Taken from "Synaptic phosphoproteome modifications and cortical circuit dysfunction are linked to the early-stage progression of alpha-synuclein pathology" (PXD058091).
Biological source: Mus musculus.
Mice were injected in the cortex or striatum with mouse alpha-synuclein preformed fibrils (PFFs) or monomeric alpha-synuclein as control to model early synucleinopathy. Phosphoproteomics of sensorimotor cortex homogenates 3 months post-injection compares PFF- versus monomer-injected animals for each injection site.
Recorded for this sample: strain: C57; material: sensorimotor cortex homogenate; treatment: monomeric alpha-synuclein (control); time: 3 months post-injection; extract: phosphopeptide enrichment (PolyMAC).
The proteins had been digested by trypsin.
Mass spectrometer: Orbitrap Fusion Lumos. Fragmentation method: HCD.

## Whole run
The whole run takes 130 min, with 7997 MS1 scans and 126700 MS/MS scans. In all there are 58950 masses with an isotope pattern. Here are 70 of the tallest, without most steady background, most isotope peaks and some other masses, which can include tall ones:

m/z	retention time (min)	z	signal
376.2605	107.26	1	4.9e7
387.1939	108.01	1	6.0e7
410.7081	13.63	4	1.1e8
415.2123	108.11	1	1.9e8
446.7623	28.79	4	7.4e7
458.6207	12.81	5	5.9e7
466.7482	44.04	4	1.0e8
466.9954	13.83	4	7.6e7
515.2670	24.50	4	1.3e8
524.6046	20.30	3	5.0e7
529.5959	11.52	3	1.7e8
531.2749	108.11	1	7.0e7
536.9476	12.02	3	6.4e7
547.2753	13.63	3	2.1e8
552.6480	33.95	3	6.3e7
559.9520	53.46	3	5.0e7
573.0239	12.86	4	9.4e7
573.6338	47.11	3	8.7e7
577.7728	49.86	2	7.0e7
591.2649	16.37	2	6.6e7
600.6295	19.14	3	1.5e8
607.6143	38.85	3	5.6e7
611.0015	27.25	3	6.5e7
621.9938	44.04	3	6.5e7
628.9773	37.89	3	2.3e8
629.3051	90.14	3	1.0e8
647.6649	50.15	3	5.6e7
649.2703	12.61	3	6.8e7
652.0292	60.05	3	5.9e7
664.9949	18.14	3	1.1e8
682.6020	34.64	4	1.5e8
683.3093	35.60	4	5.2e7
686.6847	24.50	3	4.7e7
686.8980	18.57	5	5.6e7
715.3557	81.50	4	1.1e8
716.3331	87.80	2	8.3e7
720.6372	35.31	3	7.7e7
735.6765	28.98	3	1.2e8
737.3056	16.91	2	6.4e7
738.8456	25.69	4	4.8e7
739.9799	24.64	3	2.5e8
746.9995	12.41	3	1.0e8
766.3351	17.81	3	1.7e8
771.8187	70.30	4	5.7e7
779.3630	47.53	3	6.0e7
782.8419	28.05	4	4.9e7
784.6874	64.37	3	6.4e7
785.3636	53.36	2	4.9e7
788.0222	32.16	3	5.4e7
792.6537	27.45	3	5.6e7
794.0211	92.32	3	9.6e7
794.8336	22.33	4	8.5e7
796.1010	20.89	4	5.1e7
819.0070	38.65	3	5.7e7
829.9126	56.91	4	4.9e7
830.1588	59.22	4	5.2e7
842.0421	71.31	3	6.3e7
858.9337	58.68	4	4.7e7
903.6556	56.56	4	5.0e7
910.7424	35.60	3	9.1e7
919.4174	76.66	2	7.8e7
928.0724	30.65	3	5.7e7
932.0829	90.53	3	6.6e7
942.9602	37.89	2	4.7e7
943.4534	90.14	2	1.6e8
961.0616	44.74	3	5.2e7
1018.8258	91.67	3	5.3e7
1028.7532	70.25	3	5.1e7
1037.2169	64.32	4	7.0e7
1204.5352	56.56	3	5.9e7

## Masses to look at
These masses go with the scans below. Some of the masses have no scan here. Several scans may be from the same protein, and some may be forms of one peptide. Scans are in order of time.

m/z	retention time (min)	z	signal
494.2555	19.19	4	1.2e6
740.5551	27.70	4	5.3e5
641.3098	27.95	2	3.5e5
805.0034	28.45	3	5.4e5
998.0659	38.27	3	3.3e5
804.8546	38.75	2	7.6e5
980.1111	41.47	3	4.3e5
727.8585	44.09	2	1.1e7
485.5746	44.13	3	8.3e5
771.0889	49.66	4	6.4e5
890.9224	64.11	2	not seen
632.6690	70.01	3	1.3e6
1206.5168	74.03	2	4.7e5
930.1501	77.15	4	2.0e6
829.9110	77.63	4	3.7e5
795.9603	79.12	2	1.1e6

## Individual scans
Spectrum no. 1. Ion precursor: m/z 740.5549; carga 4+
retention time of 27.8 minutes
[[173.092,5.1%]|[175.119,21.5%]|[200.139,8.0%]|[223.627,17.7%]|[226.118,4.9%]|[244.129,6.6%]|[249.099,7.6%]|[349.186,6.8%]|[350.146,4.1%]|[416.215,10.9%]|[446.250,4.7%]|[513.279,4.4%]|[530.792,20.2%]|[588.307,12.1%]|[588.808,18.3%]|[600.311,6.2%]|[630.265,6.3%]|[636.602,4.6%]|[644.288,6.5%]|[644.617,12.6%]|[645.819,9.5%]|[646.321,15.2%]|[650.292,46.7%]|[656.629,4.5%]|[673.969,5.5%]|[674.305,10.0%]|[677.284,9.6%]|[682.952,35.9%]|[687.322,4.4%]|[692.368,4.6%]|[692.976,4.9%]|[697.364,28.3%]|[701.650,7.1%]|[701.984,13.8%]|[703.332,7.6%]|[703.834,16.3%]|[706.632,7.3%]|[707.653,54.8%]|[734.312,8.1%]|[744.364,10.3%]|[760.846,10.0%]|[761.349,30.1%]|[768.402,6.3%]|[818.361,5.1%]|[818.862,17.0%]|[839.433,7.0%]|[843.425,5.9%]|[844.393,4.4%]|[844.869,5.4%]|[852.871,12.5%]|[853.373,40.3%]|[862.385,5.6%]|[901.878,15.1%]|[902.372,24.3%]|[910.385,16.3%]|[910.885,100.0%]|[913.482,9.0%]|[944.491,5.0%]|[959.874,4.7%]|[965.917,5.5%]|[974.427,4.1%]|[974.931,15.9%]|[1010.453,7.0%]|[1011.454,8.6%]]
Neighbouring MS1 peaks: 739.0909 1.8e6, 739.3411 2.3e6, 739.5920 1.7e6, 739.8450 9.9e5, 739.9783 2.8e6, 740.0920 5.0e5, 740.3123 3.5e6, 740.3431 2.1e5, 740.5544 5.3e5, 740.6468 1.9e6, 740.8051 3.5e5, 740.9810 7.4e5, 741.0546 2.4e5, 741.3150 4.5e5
Peak assignments: 650.292 b(6), 697.364 y(7), 175.119 y(1), 249.099 b(2)-NH3, 839.433 y(9), 349.186 y(7)^2+, 768.402 y(8), 600.311 y(6), 513.279 y(5), 350.146 b(3)-NH3
Best match: QHTGPEEADRPPSMS(ph)S(ph)HDAAPSGPPSR with an M+1 precursor
Confidence in the match: 0.35
Lower-ranked matches: QHTGPEEADRPPS(ph)MS(ph)SHDAAPSGPPSR with an M+1 precursor (0.25); QHTGPEEADRPPS(ph)MSS(ph)HDAAPSGPPSR with an M+1 precursor (0.20); none of these (0.20)
Protein: Regulator of G-protein signaling 19 (Rgs19, Q9CX84), if the peptide is right

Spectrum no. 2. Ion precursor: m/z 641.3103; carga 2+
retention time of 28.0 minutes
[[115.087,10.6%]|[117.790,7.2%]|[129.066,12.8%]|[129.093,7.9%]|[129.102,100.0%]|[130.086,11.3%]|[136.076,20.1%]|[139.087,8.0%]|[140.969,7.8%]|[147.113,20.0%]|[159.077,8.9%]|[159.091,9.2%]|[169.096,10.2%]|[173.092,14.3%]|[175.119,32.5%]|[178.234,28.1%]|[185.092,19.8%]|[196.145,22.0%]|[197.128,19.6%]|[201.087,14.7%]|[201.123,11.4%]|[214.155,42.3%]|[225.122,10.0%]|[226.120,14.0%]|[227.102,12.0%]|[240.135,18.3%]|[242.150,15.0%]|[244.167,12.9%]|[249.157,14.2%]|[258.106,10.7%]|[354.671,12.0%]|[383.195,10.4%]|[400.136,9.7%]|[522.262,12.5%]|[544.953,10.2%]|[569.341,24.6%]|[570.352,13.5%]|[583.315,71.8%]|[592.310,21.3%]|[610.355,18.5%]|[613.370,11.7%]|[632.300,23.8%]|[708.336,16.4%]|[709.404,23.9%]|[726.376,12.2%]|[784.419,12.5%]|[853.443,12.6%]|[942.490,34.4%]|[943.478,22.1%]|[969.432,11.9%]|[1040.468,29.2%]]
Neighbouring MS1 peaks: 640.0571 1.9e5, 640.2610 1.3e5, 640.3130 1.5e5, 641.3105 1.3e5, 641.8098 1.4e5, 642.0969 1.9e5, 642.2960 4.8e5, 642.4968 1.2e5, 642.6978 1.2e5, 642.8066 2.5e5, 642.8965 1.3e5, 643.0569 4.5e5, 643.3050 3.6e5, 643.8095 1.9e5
Peak assignments: 129.102 y(1)-H2O, 214.155 a(2), 942.490 y(10)-H3PO4, 1040.468 y(10), 632.300 precursor-H2O^2+, 147.113 y(1), 610.355 y(6)-H3PO4, 708.336 y(6), 242.150 b(2), 244.167 y(2), 853.443 b(9)-H2O, 784.419 y(8)-H3PO4, 354.671 y(6)^2+, 969.432 y(9), 130.086 y(1)-NH3, 383.195 b(4)-NH3, 225.122 b(2)-NH3
Best match: QIASSSPSLS(ph)PK
Confidence in the match: 0.70
Lower-ranked matches: QIASSSPS(ph)LSPK (0.30)
Protein: Protein TANC1 (Tanc1, Q0VGY8)

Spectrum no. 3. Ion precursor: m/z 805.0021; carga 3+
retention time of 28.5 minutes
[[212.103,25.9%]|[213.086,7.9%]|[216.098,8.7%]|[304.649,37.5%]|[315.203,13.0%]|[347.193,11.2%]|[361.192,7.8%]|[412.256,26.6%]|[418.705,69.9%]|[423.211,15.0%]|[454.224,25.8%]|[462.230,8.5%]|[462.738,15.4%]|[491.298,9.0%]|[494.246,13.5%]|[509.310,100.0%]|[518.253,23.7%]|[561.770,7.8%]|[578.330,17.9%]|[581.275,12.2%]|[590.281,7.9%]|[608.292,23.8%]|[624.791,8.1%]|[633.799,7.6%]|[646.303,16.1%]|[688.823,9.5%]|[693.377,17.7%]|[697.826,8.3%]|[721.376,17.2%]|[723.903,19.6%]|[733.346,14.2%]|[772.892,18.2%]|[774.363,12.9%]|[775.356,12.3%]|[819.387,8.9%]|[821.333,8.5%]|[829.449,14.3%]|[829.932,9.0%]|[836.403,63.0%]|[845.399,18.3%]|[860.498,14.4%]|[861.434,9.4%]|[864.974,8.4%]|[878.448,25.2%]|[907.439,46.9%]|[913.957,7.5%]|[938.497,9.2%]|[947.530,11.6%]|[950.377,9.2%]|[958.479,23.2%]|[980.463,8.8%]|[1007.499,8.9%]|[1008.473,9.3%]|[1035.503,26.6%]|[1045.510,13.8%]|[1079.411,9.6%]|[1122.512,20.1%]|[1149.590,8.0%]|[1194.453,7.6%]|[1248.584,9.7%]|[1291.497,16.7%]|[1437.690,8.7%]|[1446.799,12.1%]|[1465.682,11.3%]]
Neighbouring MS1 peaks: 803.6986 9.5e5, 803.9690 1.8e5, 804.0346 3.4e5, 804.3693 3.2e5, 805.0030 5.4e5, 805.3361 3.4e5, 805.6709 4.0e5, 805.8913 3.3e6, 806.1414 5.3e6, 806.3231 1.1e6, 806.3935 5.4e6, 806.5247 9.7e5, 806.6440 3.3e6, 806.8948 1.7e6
Peak assignments: 1122.512 b(10), 845.399 b(8), 1291.497 y(11), 423.211 b(8)^2+, 774.363 b(7), 1079.411 y(9), 1008.473 b(9), 950.377 y(8), 980.463 a(9), 462.230 y(4), 821.333 y(7), 1194.453 y(10)
Best match: RASVC(cam)AEAYNPDEEEDDAESR
Confidence in the match: 0.90
Lower-ranked matches: none in contention
Protein: cAMP-dependent protein kinase type II-beta regulatory subunit (Prkar2b, P31324)

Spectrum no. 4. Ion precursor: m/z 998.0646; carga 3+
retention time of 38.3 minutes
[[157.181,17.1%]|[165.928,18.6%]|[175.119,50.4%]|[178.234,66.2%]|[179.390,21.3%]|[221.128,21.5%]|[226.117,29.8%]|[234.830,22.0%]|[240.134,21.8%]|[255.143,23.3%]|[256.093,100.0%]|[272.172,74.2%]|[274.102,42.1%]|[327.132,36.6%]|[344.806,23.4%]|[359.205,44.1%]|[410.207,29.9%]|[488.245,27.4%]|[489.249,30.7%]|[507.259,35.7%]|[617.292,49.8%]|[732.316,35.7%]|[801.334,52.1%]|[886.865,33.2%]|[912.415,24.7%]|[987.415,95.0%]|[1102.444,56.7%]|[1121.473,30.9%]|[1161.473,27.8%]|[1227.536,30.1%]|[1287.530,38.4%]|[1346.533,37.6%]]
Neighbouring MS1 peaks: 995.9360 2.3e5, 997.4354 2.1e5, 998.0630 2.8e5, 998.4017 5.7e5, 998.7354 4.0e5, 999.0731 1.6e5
Peak assignments: 256.093 b(3)-H2O, 987.415 y(8)-H3PO4, 272.172 y(2), 1102.444 y(9)-H3PO4, 801.334 y(7)-H3PO4, 175.119 y(1), 617.292 y(5), 359.205 y(3), 274.102 b(3), 1346.533 y(11)-H3PO4, 327.132 b(4)-H2O, 507.259 internal PPPQS, 732.316 y(6), 886.865 y(16)-H3PO4^2+, 410.207 internal PPQS, 226.117 internal PQ, 488.245 y(4), 255.143 y(2)-NH3
Best match: DGTAPPPQSPSSPGSGQDEDWS(ph)DEESPR
Confidence in the match: 0.90
Lower-ranked matches: none in contention
Protein: Protein kinase C and casein kinase II substrate protein 3 (Pacsin3, Q99JB8)

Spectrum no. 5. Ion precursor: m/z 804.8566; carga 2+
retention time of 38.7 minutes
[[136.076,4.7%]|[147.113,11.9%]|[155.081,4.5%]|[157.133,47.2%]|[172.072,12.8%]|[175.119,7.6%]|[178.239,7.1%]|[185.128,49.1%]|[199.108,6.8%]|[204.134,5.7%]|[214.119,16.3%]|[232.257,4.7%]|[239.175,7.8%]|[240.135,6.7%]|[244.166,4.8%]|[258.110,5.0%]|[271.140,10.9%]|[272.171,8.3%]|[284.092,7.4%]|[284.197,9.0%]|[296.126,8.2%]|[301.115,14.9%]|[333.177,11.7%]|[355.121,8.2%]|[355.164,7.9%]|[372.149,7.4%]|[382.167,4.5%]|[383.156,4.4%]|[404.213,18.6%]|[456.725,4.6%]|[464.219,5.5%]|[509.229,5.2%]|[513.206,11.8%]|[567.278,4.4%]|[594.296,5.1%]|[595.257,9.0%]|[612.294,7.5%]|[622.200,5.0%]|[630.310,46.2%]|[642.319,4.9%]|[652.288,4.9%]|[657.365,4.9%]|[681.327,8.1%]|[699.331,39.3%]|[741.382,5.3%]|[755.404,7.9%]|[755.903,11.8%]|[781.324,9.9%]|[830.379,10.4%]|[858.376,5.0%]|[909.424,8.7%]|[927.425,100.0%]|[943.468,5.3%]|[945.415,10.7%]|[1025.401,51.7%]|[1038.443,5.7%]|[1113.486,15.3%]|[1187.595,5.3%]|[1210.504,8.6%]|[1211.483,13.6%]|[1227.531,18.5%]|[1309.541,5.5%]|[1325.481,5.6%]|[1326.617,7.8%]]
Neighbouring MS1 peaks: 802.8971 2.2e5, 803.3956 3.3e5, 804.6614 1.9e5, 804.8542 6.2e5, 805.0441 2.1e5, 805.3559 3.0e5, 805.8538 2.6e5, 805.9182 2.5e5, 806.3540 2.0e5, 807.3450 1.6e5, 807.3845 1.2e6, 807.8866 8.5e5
Peak assignments: 927.425 y(9)-H3PO4, 1025.401 y(9), 185.128 b(2), 157.133 a(2), 630.310 y(6), 699.331 y(7)-H3PO4, 404.213 y(4), 1227.531 y(12)-H3PO4, 214.119 internal VN, 1113.486 y(11)-H3PO4, 301.115 internal NGE, 172.072 internal NG, 147.113 y(1), 513.206 y(9)^2+, 333.177 y(3), 271.140 internal VNG, 830.379 y(8)-H3PO4, 284.197 b(3), 355.164 internal PEAG, 612.294 y(6)-H2O, 464.219 y(9)-H3PO4^2+, 258.110 internal EAG, 567.278 b(6)-NH3
Best match: ALVNGEPMS(ph)PEAGEK
Confidence in the match: 0.99
Lower-ranked matches: none in contention
Protein: Serine/threonine-protein kinase LMTK3 (Lmtk3, Q5XJV6)

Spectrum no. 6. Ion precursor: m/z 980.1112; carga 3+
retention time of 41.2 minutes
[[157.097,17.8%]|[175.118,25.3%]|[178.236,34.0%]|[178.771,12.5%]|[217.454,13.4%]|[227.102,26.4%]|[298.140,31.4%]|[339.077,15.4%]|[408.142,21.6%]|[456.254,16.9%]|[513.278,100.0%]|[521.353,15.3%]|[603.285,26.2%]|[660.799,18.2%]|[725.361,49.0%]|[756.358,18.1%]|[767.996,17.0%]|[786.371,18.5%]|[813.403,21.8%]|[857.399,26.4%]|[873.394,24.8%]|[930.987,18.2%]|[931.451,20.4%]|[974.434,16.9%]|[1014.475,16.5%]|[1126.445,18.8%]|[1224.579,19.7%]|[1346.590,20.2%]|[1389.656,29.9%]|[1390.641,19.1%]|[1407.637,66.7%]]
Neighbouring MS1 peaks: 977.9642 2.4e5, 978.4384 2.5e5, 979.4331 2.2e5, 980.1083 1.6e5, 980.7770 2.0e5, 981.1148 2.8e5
Peak assignments: 513.278 y(5), 1407.637 y(14), 725.361 y(7), 298.140 internal EAP, 1389.656 y(14)-H2O, 857.399 b(8), 227.102 internal PE, 603.285 y(12)-H2O^2+, 175.118 y(1), 1390.641 y(14)-NH3, 786.371 b(7), 660.799 b(13)-H3PO4^2+, 974.434 precursor-NH3^3+, 456.254 y(4)
Best match: TPSKDQEAPS(ph)PEALPSPGQESPDGPSPR
Confidence in the match: 0.80
Lower-ranked matches: TPSKDQEAPSPEALPSPGQES(ph)PDGPSPR (0.05)
Protein: Striated muscle-specific serine/threonine-protein kinase (Speg, Q62407)

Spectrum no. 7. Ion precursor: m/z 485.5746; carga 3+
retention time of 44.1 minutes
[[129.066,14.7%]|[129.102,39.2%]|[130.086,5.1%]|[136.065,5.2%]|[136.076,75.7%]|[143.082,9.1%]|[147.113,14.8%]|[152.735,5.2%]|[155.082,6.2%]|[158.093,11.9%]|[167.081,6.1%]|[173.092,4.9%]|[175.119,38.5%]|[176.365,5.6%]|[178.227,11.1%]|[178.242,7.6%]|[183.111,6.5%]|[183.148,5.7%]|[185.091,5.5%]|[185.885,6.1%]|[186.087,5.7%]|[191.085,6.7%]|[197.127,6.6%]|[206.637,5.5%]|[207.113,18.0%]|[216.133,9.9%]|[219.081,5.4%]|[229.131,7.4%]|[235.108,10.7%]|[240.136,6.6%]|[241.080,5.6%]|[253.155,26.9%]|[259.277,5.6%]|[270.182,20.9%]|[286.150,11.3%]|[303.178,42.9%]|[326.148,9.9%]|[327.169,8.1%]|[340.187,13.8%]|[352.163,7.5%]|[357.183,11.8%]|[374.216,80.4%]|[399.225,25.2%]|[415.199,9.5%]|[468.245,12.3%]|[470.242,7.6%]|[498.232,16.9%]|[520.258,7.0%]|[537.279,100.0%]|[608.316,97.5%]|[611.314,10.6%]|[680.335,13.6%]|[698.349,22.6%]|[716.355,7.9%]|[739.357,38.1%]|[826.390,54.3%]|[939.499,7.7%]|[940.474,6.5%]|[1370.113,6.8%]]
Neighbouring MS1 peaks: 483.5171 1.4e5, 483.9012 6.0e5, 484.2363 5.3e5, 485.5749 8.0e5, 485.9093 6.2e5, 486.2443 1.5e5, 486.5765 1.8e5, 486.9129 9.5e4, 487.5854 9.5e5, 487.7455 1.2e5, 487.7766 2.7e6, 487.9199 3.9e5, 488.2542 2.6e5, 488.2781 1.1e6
Peak assignments: 537.279 y(5), 608.316 y(6), 374.216 y(4), 136.076 Imm-Y, 826.390 y(8), 303.178 y(3), 175.119 y(1), 739.357 y(7), 698.349 b(9)-H2O, 207.113 internal AY-CO, 498.232 b(7)-H2O, 129.066 b(2), 158.093 y(1)-NH3, 286.150 y(3)-NH3, 235.108 internal AY, 611.314 b(8)-H2O, 326.148 b(5)-H2O, 415.199 b(6), 716.355 b(9), 470.242 y(9)^2+, 229.131 y(2)-NH3, 520.258 y(5)-NH3, 191.085 internal SM-CO, 155.082 internal AT-H2O, 186.087 internal GAG, 219.081 internal SM, 173.092 internal AT
Best match: AGAGSATLSMAYAGAR
Confidence in the match: 0.99
Lower-ranked matches: none in contention
Protein: Malate dehydrogenase, mitochondrial (Mdh2, P08249)

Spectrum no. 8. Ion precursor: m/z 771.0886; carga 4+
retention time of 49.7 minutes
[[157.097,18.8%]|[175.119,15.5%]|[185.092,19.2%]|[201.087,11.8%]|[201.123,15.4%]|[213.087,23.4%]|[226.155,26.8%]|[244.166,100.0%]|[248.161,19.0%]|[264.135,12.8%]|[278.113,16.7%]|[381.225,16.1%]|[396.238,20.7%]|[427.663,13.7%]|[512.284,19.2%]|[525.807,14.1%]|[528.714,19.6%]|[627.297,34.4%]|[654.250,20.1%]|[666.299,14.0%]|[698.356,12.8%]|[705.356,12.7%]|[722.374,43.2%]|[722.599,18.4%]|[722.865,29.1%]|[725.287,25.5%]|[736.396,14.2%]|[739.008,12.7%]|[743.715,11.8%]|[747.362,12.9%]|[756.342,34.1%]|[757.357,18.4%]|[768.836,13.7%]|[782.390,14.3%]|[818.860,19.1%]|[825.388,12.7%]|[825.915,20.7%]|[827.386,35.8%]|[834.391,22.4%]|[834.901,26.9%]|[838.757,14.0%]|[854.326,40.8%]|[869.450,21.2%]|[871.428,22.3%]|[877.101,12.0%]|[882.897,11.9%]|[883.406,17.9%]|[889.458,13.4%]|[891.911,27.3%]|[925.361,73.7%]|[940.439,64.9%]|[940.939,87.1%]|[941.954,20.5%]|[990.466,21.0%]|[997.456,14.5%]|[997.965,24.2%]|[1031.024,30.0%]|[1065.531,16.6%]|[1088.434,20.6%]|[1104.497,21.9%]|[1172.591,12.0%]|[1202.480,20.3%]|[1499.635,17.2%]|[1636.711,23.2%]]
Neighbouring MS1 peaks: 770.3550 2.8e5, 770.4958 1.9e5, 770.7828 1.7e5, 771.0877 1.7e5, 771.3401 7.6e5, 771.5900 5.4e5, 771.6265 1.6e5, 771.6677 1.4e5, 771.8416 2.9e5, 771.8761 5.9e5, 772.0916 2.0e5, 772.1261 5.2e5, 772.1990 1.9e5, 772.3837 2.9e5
Peak assignments: 244.166 y(2), 940.939 y(16)^2+ 13C, 925.361 b(8), 940.439 y(16)^2+, 854.326 b(7), 827.386 b(8)-H3PO4, 627.297 y(16)^3+, 756.342 b(7)-H3PO4, 891.911 y(15)^2+, 226.155 y(2)-H2O, 725.287 b(6), 997.965 y(17)^2+ 13C, 213.087 internal PD, 834.391 y(14)^2+, 1104.497 b(10)-H3PO4, 396.238 b(4)-H3PO4, 1088.434 b(9), 1202.480 b(10), 654.250 b(5), 185.092 internal PD-CO, 883.406 y(15)-NH3^2+, 278.113 internal YN, 381.225 y(3), 997.456 y(17)^2+, 525.807 y(9)^2+, 427.663 b(7)^2+, 705.356 y(12)^2+, 825.388 y(14)-H2O^2+, 882.897 y(15)-H2O^2+, 201.087 internal AE
Best match: RAS(ph)VC(cam)AEAYNPDEEEDDAESRIIHPK
Confidence in the match: 0.99
Lower-ranked matches: none in contention
Protein: cAMP-dependent protein kinase type II-beta regulatory subunit (Prkar2b, P31324)

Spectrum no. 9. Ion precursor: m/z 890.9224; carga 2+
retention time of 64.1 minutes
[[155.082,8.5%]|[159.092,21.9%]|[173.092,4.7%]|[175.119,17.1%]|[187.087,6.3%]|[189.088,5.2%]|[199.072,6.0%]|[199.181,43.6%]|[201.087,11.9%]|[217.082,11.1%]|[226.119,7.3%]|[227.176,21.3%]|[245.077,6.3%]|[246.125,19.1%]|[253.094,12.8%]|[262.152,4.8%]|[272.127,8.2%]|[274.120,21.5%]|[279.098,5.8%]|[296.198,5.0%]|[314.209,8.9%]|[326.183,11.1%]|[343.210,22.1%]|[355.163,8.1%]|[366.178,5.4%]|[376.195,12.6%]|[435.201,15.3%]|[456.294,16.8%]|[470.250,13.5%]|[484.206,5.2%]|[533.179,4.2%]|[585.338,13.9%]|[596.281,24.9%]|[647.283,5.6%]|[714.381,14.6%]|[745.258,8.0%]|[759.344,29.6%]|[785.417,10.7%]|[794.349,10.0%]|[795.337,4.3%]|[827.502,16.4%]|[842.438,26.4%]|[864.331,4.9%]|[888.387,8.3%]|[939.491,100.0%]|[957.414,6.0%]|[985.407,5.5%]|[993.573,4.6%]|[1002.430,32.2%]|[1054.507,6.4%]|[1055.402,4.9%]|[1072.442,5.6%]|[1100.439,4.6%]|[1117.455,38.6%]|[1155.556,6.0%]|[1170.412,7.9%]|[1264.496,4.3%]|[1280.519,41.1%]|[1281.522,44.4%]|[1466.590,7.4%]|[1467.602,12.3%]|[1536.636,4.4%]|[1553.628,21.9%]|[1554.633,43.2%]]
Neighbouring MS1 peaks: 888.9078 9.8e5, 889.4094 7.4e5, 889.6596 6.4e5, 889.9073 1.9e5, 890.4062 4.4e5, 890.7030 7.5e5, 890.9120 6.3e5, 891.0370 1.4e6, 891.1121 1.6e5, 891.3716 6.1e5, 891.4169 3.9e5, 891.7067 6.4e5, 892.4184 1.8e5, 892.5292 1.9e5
Peak assignments: 175.119 y(1), 827.502 y(7), 201.087 b(2), 272.127 b(3), 262.152 y(2), 173.092 a(2)
Best match: AEAEAEATT(ph)PIELISR
Confidence in the match: 0.60
Lower-ranked matches: AEAEAEAT(ph)TPIELISR (0.30)
Protein: Protein turtle homolog B (Igsf9b, E9PZ19)
Probably co-isolated: LISWYDNEYGYSNR, 2+, precursor 890.41. Ions: 227.176 b(2), 314.209 b(3), 376.195 y(3), 596.281 y(5), 759.344 y(6), 888.387 y(7), 1002.430 y(8), 1117.455 y(9), 1280.519 y(10), 1553.628 y(12)

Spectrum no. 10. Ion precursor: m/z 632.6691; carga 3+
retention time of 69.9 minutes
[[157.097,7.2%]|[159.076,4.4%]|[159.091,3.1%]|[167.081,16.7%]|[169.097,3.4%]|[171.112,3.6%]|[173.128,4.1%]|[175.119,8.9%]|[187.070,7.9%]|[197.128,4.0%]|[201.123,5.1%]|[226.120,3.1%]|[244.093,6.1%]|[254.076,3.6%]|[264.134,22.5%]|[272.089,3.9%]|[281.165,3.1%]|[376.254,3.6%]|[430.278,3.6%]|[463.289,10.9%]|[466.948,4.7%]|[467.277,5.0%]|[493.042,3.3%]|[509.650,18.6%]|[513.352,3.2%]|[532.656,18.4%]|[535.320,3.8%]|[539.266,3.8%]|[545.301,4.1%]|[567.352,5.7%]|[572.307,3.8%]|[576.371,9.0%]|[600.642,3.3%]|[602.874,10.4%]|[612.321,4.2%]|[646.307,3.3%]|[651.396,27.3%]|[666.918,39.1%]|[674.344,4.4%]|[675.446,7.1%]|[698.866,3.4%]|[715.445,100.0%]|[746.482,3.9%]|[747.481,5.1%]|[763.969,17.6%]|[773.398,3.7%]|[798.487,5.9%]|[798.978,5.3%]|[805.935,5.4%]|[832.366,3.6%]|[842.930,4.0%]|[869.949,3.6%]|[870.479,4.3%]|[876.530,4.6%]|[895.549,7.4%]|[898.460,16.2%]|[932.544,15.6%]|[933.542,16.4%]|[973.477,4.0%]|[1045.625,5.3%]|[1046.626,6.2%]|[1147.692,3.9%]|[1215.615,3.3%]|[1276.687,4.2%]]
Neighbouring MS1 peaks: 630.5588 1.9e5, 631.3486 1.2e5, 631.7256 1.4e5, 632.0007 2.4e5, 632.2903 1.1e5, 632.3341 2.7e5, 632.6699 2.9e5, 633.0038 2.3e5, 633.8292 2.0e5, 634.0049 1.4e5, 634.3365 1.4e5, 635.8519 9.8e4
Peak assignments: 715.445 y(12)^2+, 666.918 y(11)^2+, 509.650 y(13)^3+, 763.969 y(13)^2+, 895.549 y(7), 798.978 y(14)-NH3^2+, 272.089 b(3)-H3PO4, 513.352 y(4), 159.091 Imm-W
Best match: S(ph)DSPPAPLRPWVPLRK
Confidence in the match: 0.60
Lower-ranked matches: SDS(ph)PPAPLRPWVPLRK (0.30)
Protein: Striated muscle-specific serine/threonine-protein kinase (Speg, Q62407)
Probably co-isolated: VGEGFEETLGEAVISTKK, 3+, precursor 632.00. Ions: 157.097 b(2), 376.254 y(3), 463.289 y(4), 576.371 y(5), 746.482 y(7), 932.544 y(9), 1045.625 y(10)

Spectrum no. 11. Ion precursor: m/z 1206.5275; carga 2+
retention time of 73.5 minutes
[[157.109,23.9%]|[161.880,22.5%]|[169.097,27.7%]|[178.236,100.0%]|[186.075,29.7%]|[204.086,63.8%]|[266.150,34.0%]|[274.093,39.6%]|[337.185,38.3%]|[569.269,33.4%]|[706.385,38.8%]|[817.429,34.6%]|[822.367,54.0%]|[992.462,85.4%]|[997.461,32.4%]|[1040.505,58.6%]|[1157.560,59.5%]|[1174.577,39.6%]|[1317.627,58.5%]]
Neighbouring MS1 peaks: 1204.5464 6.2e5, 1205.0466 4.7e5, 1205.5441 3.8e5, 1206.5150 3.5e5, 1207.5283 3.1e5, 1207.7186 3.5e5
Peak assignments: 992.462 y(9), 1157.560 precursor-H3PO4^2+, 1317.627 y(12), 822.367 y(7), 337.185 b(4)-H2O, 169.097 b(2)
Best match: APVSVAC(cam)GGES(ph)PLDGIC(cam)LSEADK
Confidence in the match: 0.40
Lower-ranked matches: APVS(ph)VAC(cam)GGESPLDGIC(cam)LSEADK (0.20); none of these (0.40)
Protein: Transforming acidic coiled-coil-containing protein 1 (Tacc1, Q6Y685), if the peptide is right

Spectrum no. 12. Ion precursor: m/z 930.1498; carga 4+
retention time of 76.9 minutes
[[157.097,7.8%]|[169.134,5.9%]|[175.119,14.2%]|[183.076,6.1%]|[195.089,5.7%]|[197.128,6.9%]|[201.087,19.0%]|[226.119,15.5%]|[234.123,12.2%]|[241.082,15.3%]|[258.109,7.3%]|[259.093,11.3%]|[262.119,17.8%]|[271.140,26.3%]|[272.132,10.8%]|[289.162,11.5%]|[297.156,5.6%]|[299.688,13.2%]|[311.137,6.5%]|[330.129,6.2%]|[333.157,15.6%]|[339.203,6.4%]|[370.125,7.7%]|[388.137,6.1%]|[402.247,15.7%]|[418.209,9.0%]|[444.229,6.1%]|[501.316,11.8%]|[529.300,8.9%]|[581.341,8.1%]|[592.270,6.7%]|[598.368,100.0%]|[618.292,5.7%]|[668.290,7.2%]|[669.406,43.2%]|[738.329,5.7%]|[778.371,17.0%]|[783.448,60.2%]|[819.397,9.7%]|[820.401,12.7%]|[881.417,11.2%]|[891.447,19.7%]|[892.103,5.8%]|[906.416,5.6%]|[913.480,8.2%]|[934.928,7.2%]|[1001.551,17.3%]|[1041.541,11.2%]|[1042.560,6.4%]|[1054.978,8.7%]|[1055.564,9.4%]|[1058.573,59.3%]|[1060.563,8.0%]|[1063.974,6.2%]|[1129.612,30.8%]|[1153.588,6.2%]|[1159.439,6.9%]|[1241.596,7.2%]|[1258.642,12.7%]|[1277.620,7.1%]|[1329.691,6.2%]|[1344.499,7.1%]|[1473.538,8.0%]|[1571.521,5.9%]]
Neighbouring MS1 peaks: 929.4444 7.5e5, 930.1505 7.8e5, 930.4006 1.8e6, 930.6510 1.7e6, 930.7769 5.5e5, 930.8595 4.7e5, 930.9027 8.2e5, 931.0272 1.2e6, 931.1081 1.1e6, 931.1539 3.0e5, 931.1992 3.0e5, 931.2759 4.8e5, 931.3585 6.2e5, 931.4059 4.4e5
Peak assignments: 598.368 y(5), 783.448 y(7), 1058.573 y(10), 669.406 y(6), 1129.612 y(11), 271.140 b(3), 201.087 internal AE, 262.119 internal NF, 1001.551 y(9), 402.247 y(3), 333.157 internal NFA, 241.082 internal EE-H2O, 175.119 y(1), 299.688 y(5)^2+, 1258.642 y(12), 234.123 internal NF-CO, 501.316 y(4), 289.162 y(2), 259.093 internal EE, 1041.541 y(10)-NH3, 272.132 y(2)-NH3, 418.209 b(4), 913.480 y(8)-NH3, 581.341 y(5)-NH3, 157.097 b(2), 370.125 internal EEE-H2O, 258.109 internal EAG, 197.128 internal PV, 1159.439 b(20)^2+, 1329.691 y(13), 330.129 internal AEE, 183.076 internal AE-H2O, 388.137 internal EEE, 169.134 internal PV-CO, 618.292 b(6)
Best match: GVNFAEEPMRSDS(ph)EN(deam)GEEEEAAEAGAFNAPVINR
Confidence in the match: 0.70
Lower-ranked matches: GVNFAEEPMRSDS(ph)ENGEEEEAAEAGAFNAPVINR with an M+1 precursor (0.10); GVNFAEEPMRS(ph)DSENGEEEEAAEAGAFNAPVINR with an M+1 precursor (0.10)
Protein: cAMP-dependent protein kinase type II-beta regulatory subunit (Prkar2b, P31324)

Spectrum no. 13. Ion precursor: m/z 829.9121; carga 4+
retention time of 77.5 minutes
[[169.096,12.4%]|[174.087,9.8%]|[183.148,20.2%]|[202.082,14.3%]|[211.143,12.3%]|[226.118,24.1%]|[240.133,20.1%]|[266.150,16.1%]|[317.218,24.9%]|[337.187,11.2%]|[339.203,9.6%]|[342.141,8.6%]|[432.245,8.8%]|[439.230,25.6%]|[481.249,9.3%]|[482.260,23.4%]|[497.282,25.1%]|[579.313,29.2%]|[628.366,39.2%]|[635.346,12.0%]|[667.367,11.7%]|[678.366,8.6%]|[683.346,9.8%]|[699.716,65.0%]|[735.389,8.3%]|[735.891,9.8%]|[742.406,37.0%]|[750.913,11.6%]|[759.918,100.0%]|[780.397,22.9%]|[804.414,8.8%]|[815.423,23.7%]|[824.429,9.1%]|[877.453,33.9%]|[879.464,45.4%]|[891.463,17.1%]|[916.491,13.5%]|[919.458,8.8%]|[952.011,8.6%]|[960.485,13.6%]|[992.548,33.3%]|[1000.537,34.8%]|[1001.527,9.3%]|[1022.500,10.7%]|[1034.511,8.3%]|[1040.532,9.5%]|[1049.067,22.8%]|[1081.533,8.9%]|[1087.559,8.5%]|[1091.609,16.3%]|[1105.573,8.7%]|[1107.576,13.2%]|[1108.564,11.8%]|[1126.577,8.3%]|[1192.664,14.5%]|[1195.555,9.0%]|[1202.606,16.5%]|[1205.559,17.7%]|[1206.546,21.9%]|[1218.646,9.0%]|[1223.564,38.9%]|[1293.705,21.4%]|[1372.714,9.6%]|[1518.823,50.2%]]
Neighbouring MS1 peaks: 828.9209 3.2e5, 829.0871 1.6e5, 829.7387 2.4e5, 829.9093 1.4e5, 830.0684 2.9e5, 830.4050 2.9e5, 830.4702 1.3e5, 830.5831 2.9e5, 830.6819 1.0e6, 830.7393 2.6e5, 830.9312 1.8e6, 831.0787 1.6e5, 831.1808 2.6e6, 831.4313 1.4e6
Peak assignments: nothing assigned
Best match: no peptide assigned

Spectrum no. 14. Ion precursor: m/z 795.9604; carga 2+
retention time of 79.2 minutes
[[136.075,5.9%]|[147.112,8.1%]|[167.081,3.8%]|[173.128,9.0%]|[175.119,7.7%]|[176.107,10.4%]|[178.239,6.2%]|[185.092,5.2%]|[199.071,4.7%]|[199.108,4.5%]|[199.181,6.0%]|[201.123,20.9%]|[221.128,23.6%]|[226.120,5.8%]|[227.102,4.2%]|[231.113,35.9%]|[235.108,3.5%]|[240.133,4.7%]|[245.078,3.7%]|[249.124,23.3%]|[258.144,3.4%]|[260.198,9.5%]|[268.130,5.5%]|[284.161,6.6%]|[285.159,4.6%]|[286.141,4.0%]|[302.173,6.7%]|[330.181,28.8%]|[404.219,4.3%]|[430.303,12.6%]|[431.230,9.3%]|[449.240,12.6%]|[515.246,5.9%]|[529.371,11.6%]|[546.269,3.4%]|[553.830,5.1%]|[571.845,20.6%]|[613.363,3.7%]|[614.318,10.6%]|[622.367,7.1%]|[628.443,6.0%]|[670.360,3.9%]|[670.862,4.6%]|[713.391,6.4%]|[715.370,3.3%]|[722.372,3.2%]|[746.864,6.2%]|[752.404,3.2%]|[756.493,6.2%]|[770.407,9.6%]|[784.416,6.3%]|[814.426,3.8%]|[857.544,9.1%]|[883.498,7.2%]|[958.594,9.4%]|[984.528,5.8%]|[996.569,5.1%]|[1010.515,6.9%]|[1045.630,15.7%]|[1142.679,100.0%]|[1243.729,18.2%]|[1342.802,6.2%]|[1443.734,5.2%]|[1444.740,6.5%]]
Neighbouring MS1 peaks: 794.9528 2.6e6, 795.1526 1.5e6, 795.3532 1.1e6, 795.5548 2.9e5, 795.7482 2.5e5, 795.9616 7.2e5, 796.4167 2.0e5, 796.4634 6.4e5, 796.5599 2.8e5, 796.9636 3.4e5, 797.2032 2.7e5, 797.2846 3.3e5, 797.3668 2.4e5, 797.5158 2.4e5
Peak assignments: 1142.679 y(11), 231.113 b(2)-H2O, 330.181 b(3)-H2O, 221.128 a(2), 249.124 b(2), 201.123 internal TV, 571.845 y(11)^2+, 1243.729 y(12), 1045.630 y(10), 449.240 b(4), 430.303 y(4), 529.371 y(5), 614.318 internal PSTTQV, 260.198 y(2), 958.594 y(9), 431.230 b(4)-H2O, 857.544 y(8), 173.128 internal TV-CO, 147.112 y(1), 622.367 y(12)^2+, 302.173 internal TVT, 284.161 internal TVT-H2O, 756.493 y(7), 1342.802 y(13), 628.443 y(6), 515.246 internal PSTTQ, 268.130 internal TPS-H2O, 185.092 internal PS, 199.108 internal TP, 286.141 internal TPS, 167.081 internal PS-H2O, 613.363 y(12)-H2O^2+
Best match: FTVTPSTTQVVGILK
Confidence in the match: 0.99
Lower-ranked matches: none in contention
Protein: F-actin-capping protein subunit alpha-2 (Capza2, P47754)

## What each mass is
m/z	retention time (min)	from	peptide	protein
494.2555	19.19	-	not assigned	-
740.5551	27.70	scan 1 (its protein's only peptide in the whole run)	QHTGPEEADRPPSMS(ph)S(ph)HDAAPSGPPSR with an M+1 precursor (only a guess)	Rgs19, if the peptide is right (rests on one peptide)
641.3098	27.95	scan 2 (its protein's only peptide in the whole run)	QIASSSPSLS(ph)PK (site uncertain)	Tanc1 (rests on one peptide)
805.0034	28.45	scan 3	RASVC(cam)AEAYNPDEEEDDAESR	Prkar2b
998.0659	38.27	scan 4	DGTAPPPQSPSSPGSGQDEDWS(ph)DEESPR	Pacsin3
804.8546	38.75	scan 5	ALVNGEPMS(ph)PEAGEK	Lmtk3
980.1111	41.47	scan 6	TPSKDQEAPS(ph)PEALPSPGQESPDGPSPR (site uncertain)	Speg
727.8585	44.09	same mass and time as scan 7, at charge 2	AGAGSATLSMAYAGAR	Mdh2
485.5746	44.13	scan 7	AGAGSATLSMAYAGAR	Mdh2
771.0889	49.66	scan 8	RAS(ph)VC(cam)AEAYNPDEEEDDAESRIIHPK	Prkar2b
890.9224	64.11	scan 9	AEAEAEATT(ph)PIELISR (site uncertain)	Igsf9b
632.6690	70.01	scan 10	S(ph)DSPPAPLRPWVPLRK (site uncertain)	Speg
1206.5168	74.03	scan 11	APVSVAC(cam)GGES(ph)PLDGIC(cam)LSEADK (only a guess)	Tacc1, if the peptide is right
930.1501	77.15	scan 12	GVNFAEEPMRSDS(ph)EN(deam)GEEEEAAEAGAFNAPVINR (modification uncertain)	Prkar2b
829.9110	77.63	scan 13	not assigned	-
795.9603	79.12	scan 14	FTVTPSTTQVVGILK	Capza2

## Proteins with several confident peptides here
- Scans 3, 8 and 12: 3 peptides of cAMP-dependent protein kinase type II-beta regulatory subunit (Prkar2b, P31324). These scans cover residues 73-106 and 110-135 of its 416 residues.
- Scans 6 and 10: 2 peptides of Striated muscle-specific serine/threonine-protein kinase (Speg, Q62407). These scans cover residues 421-436 and 1984-2011 of its 3262 residues.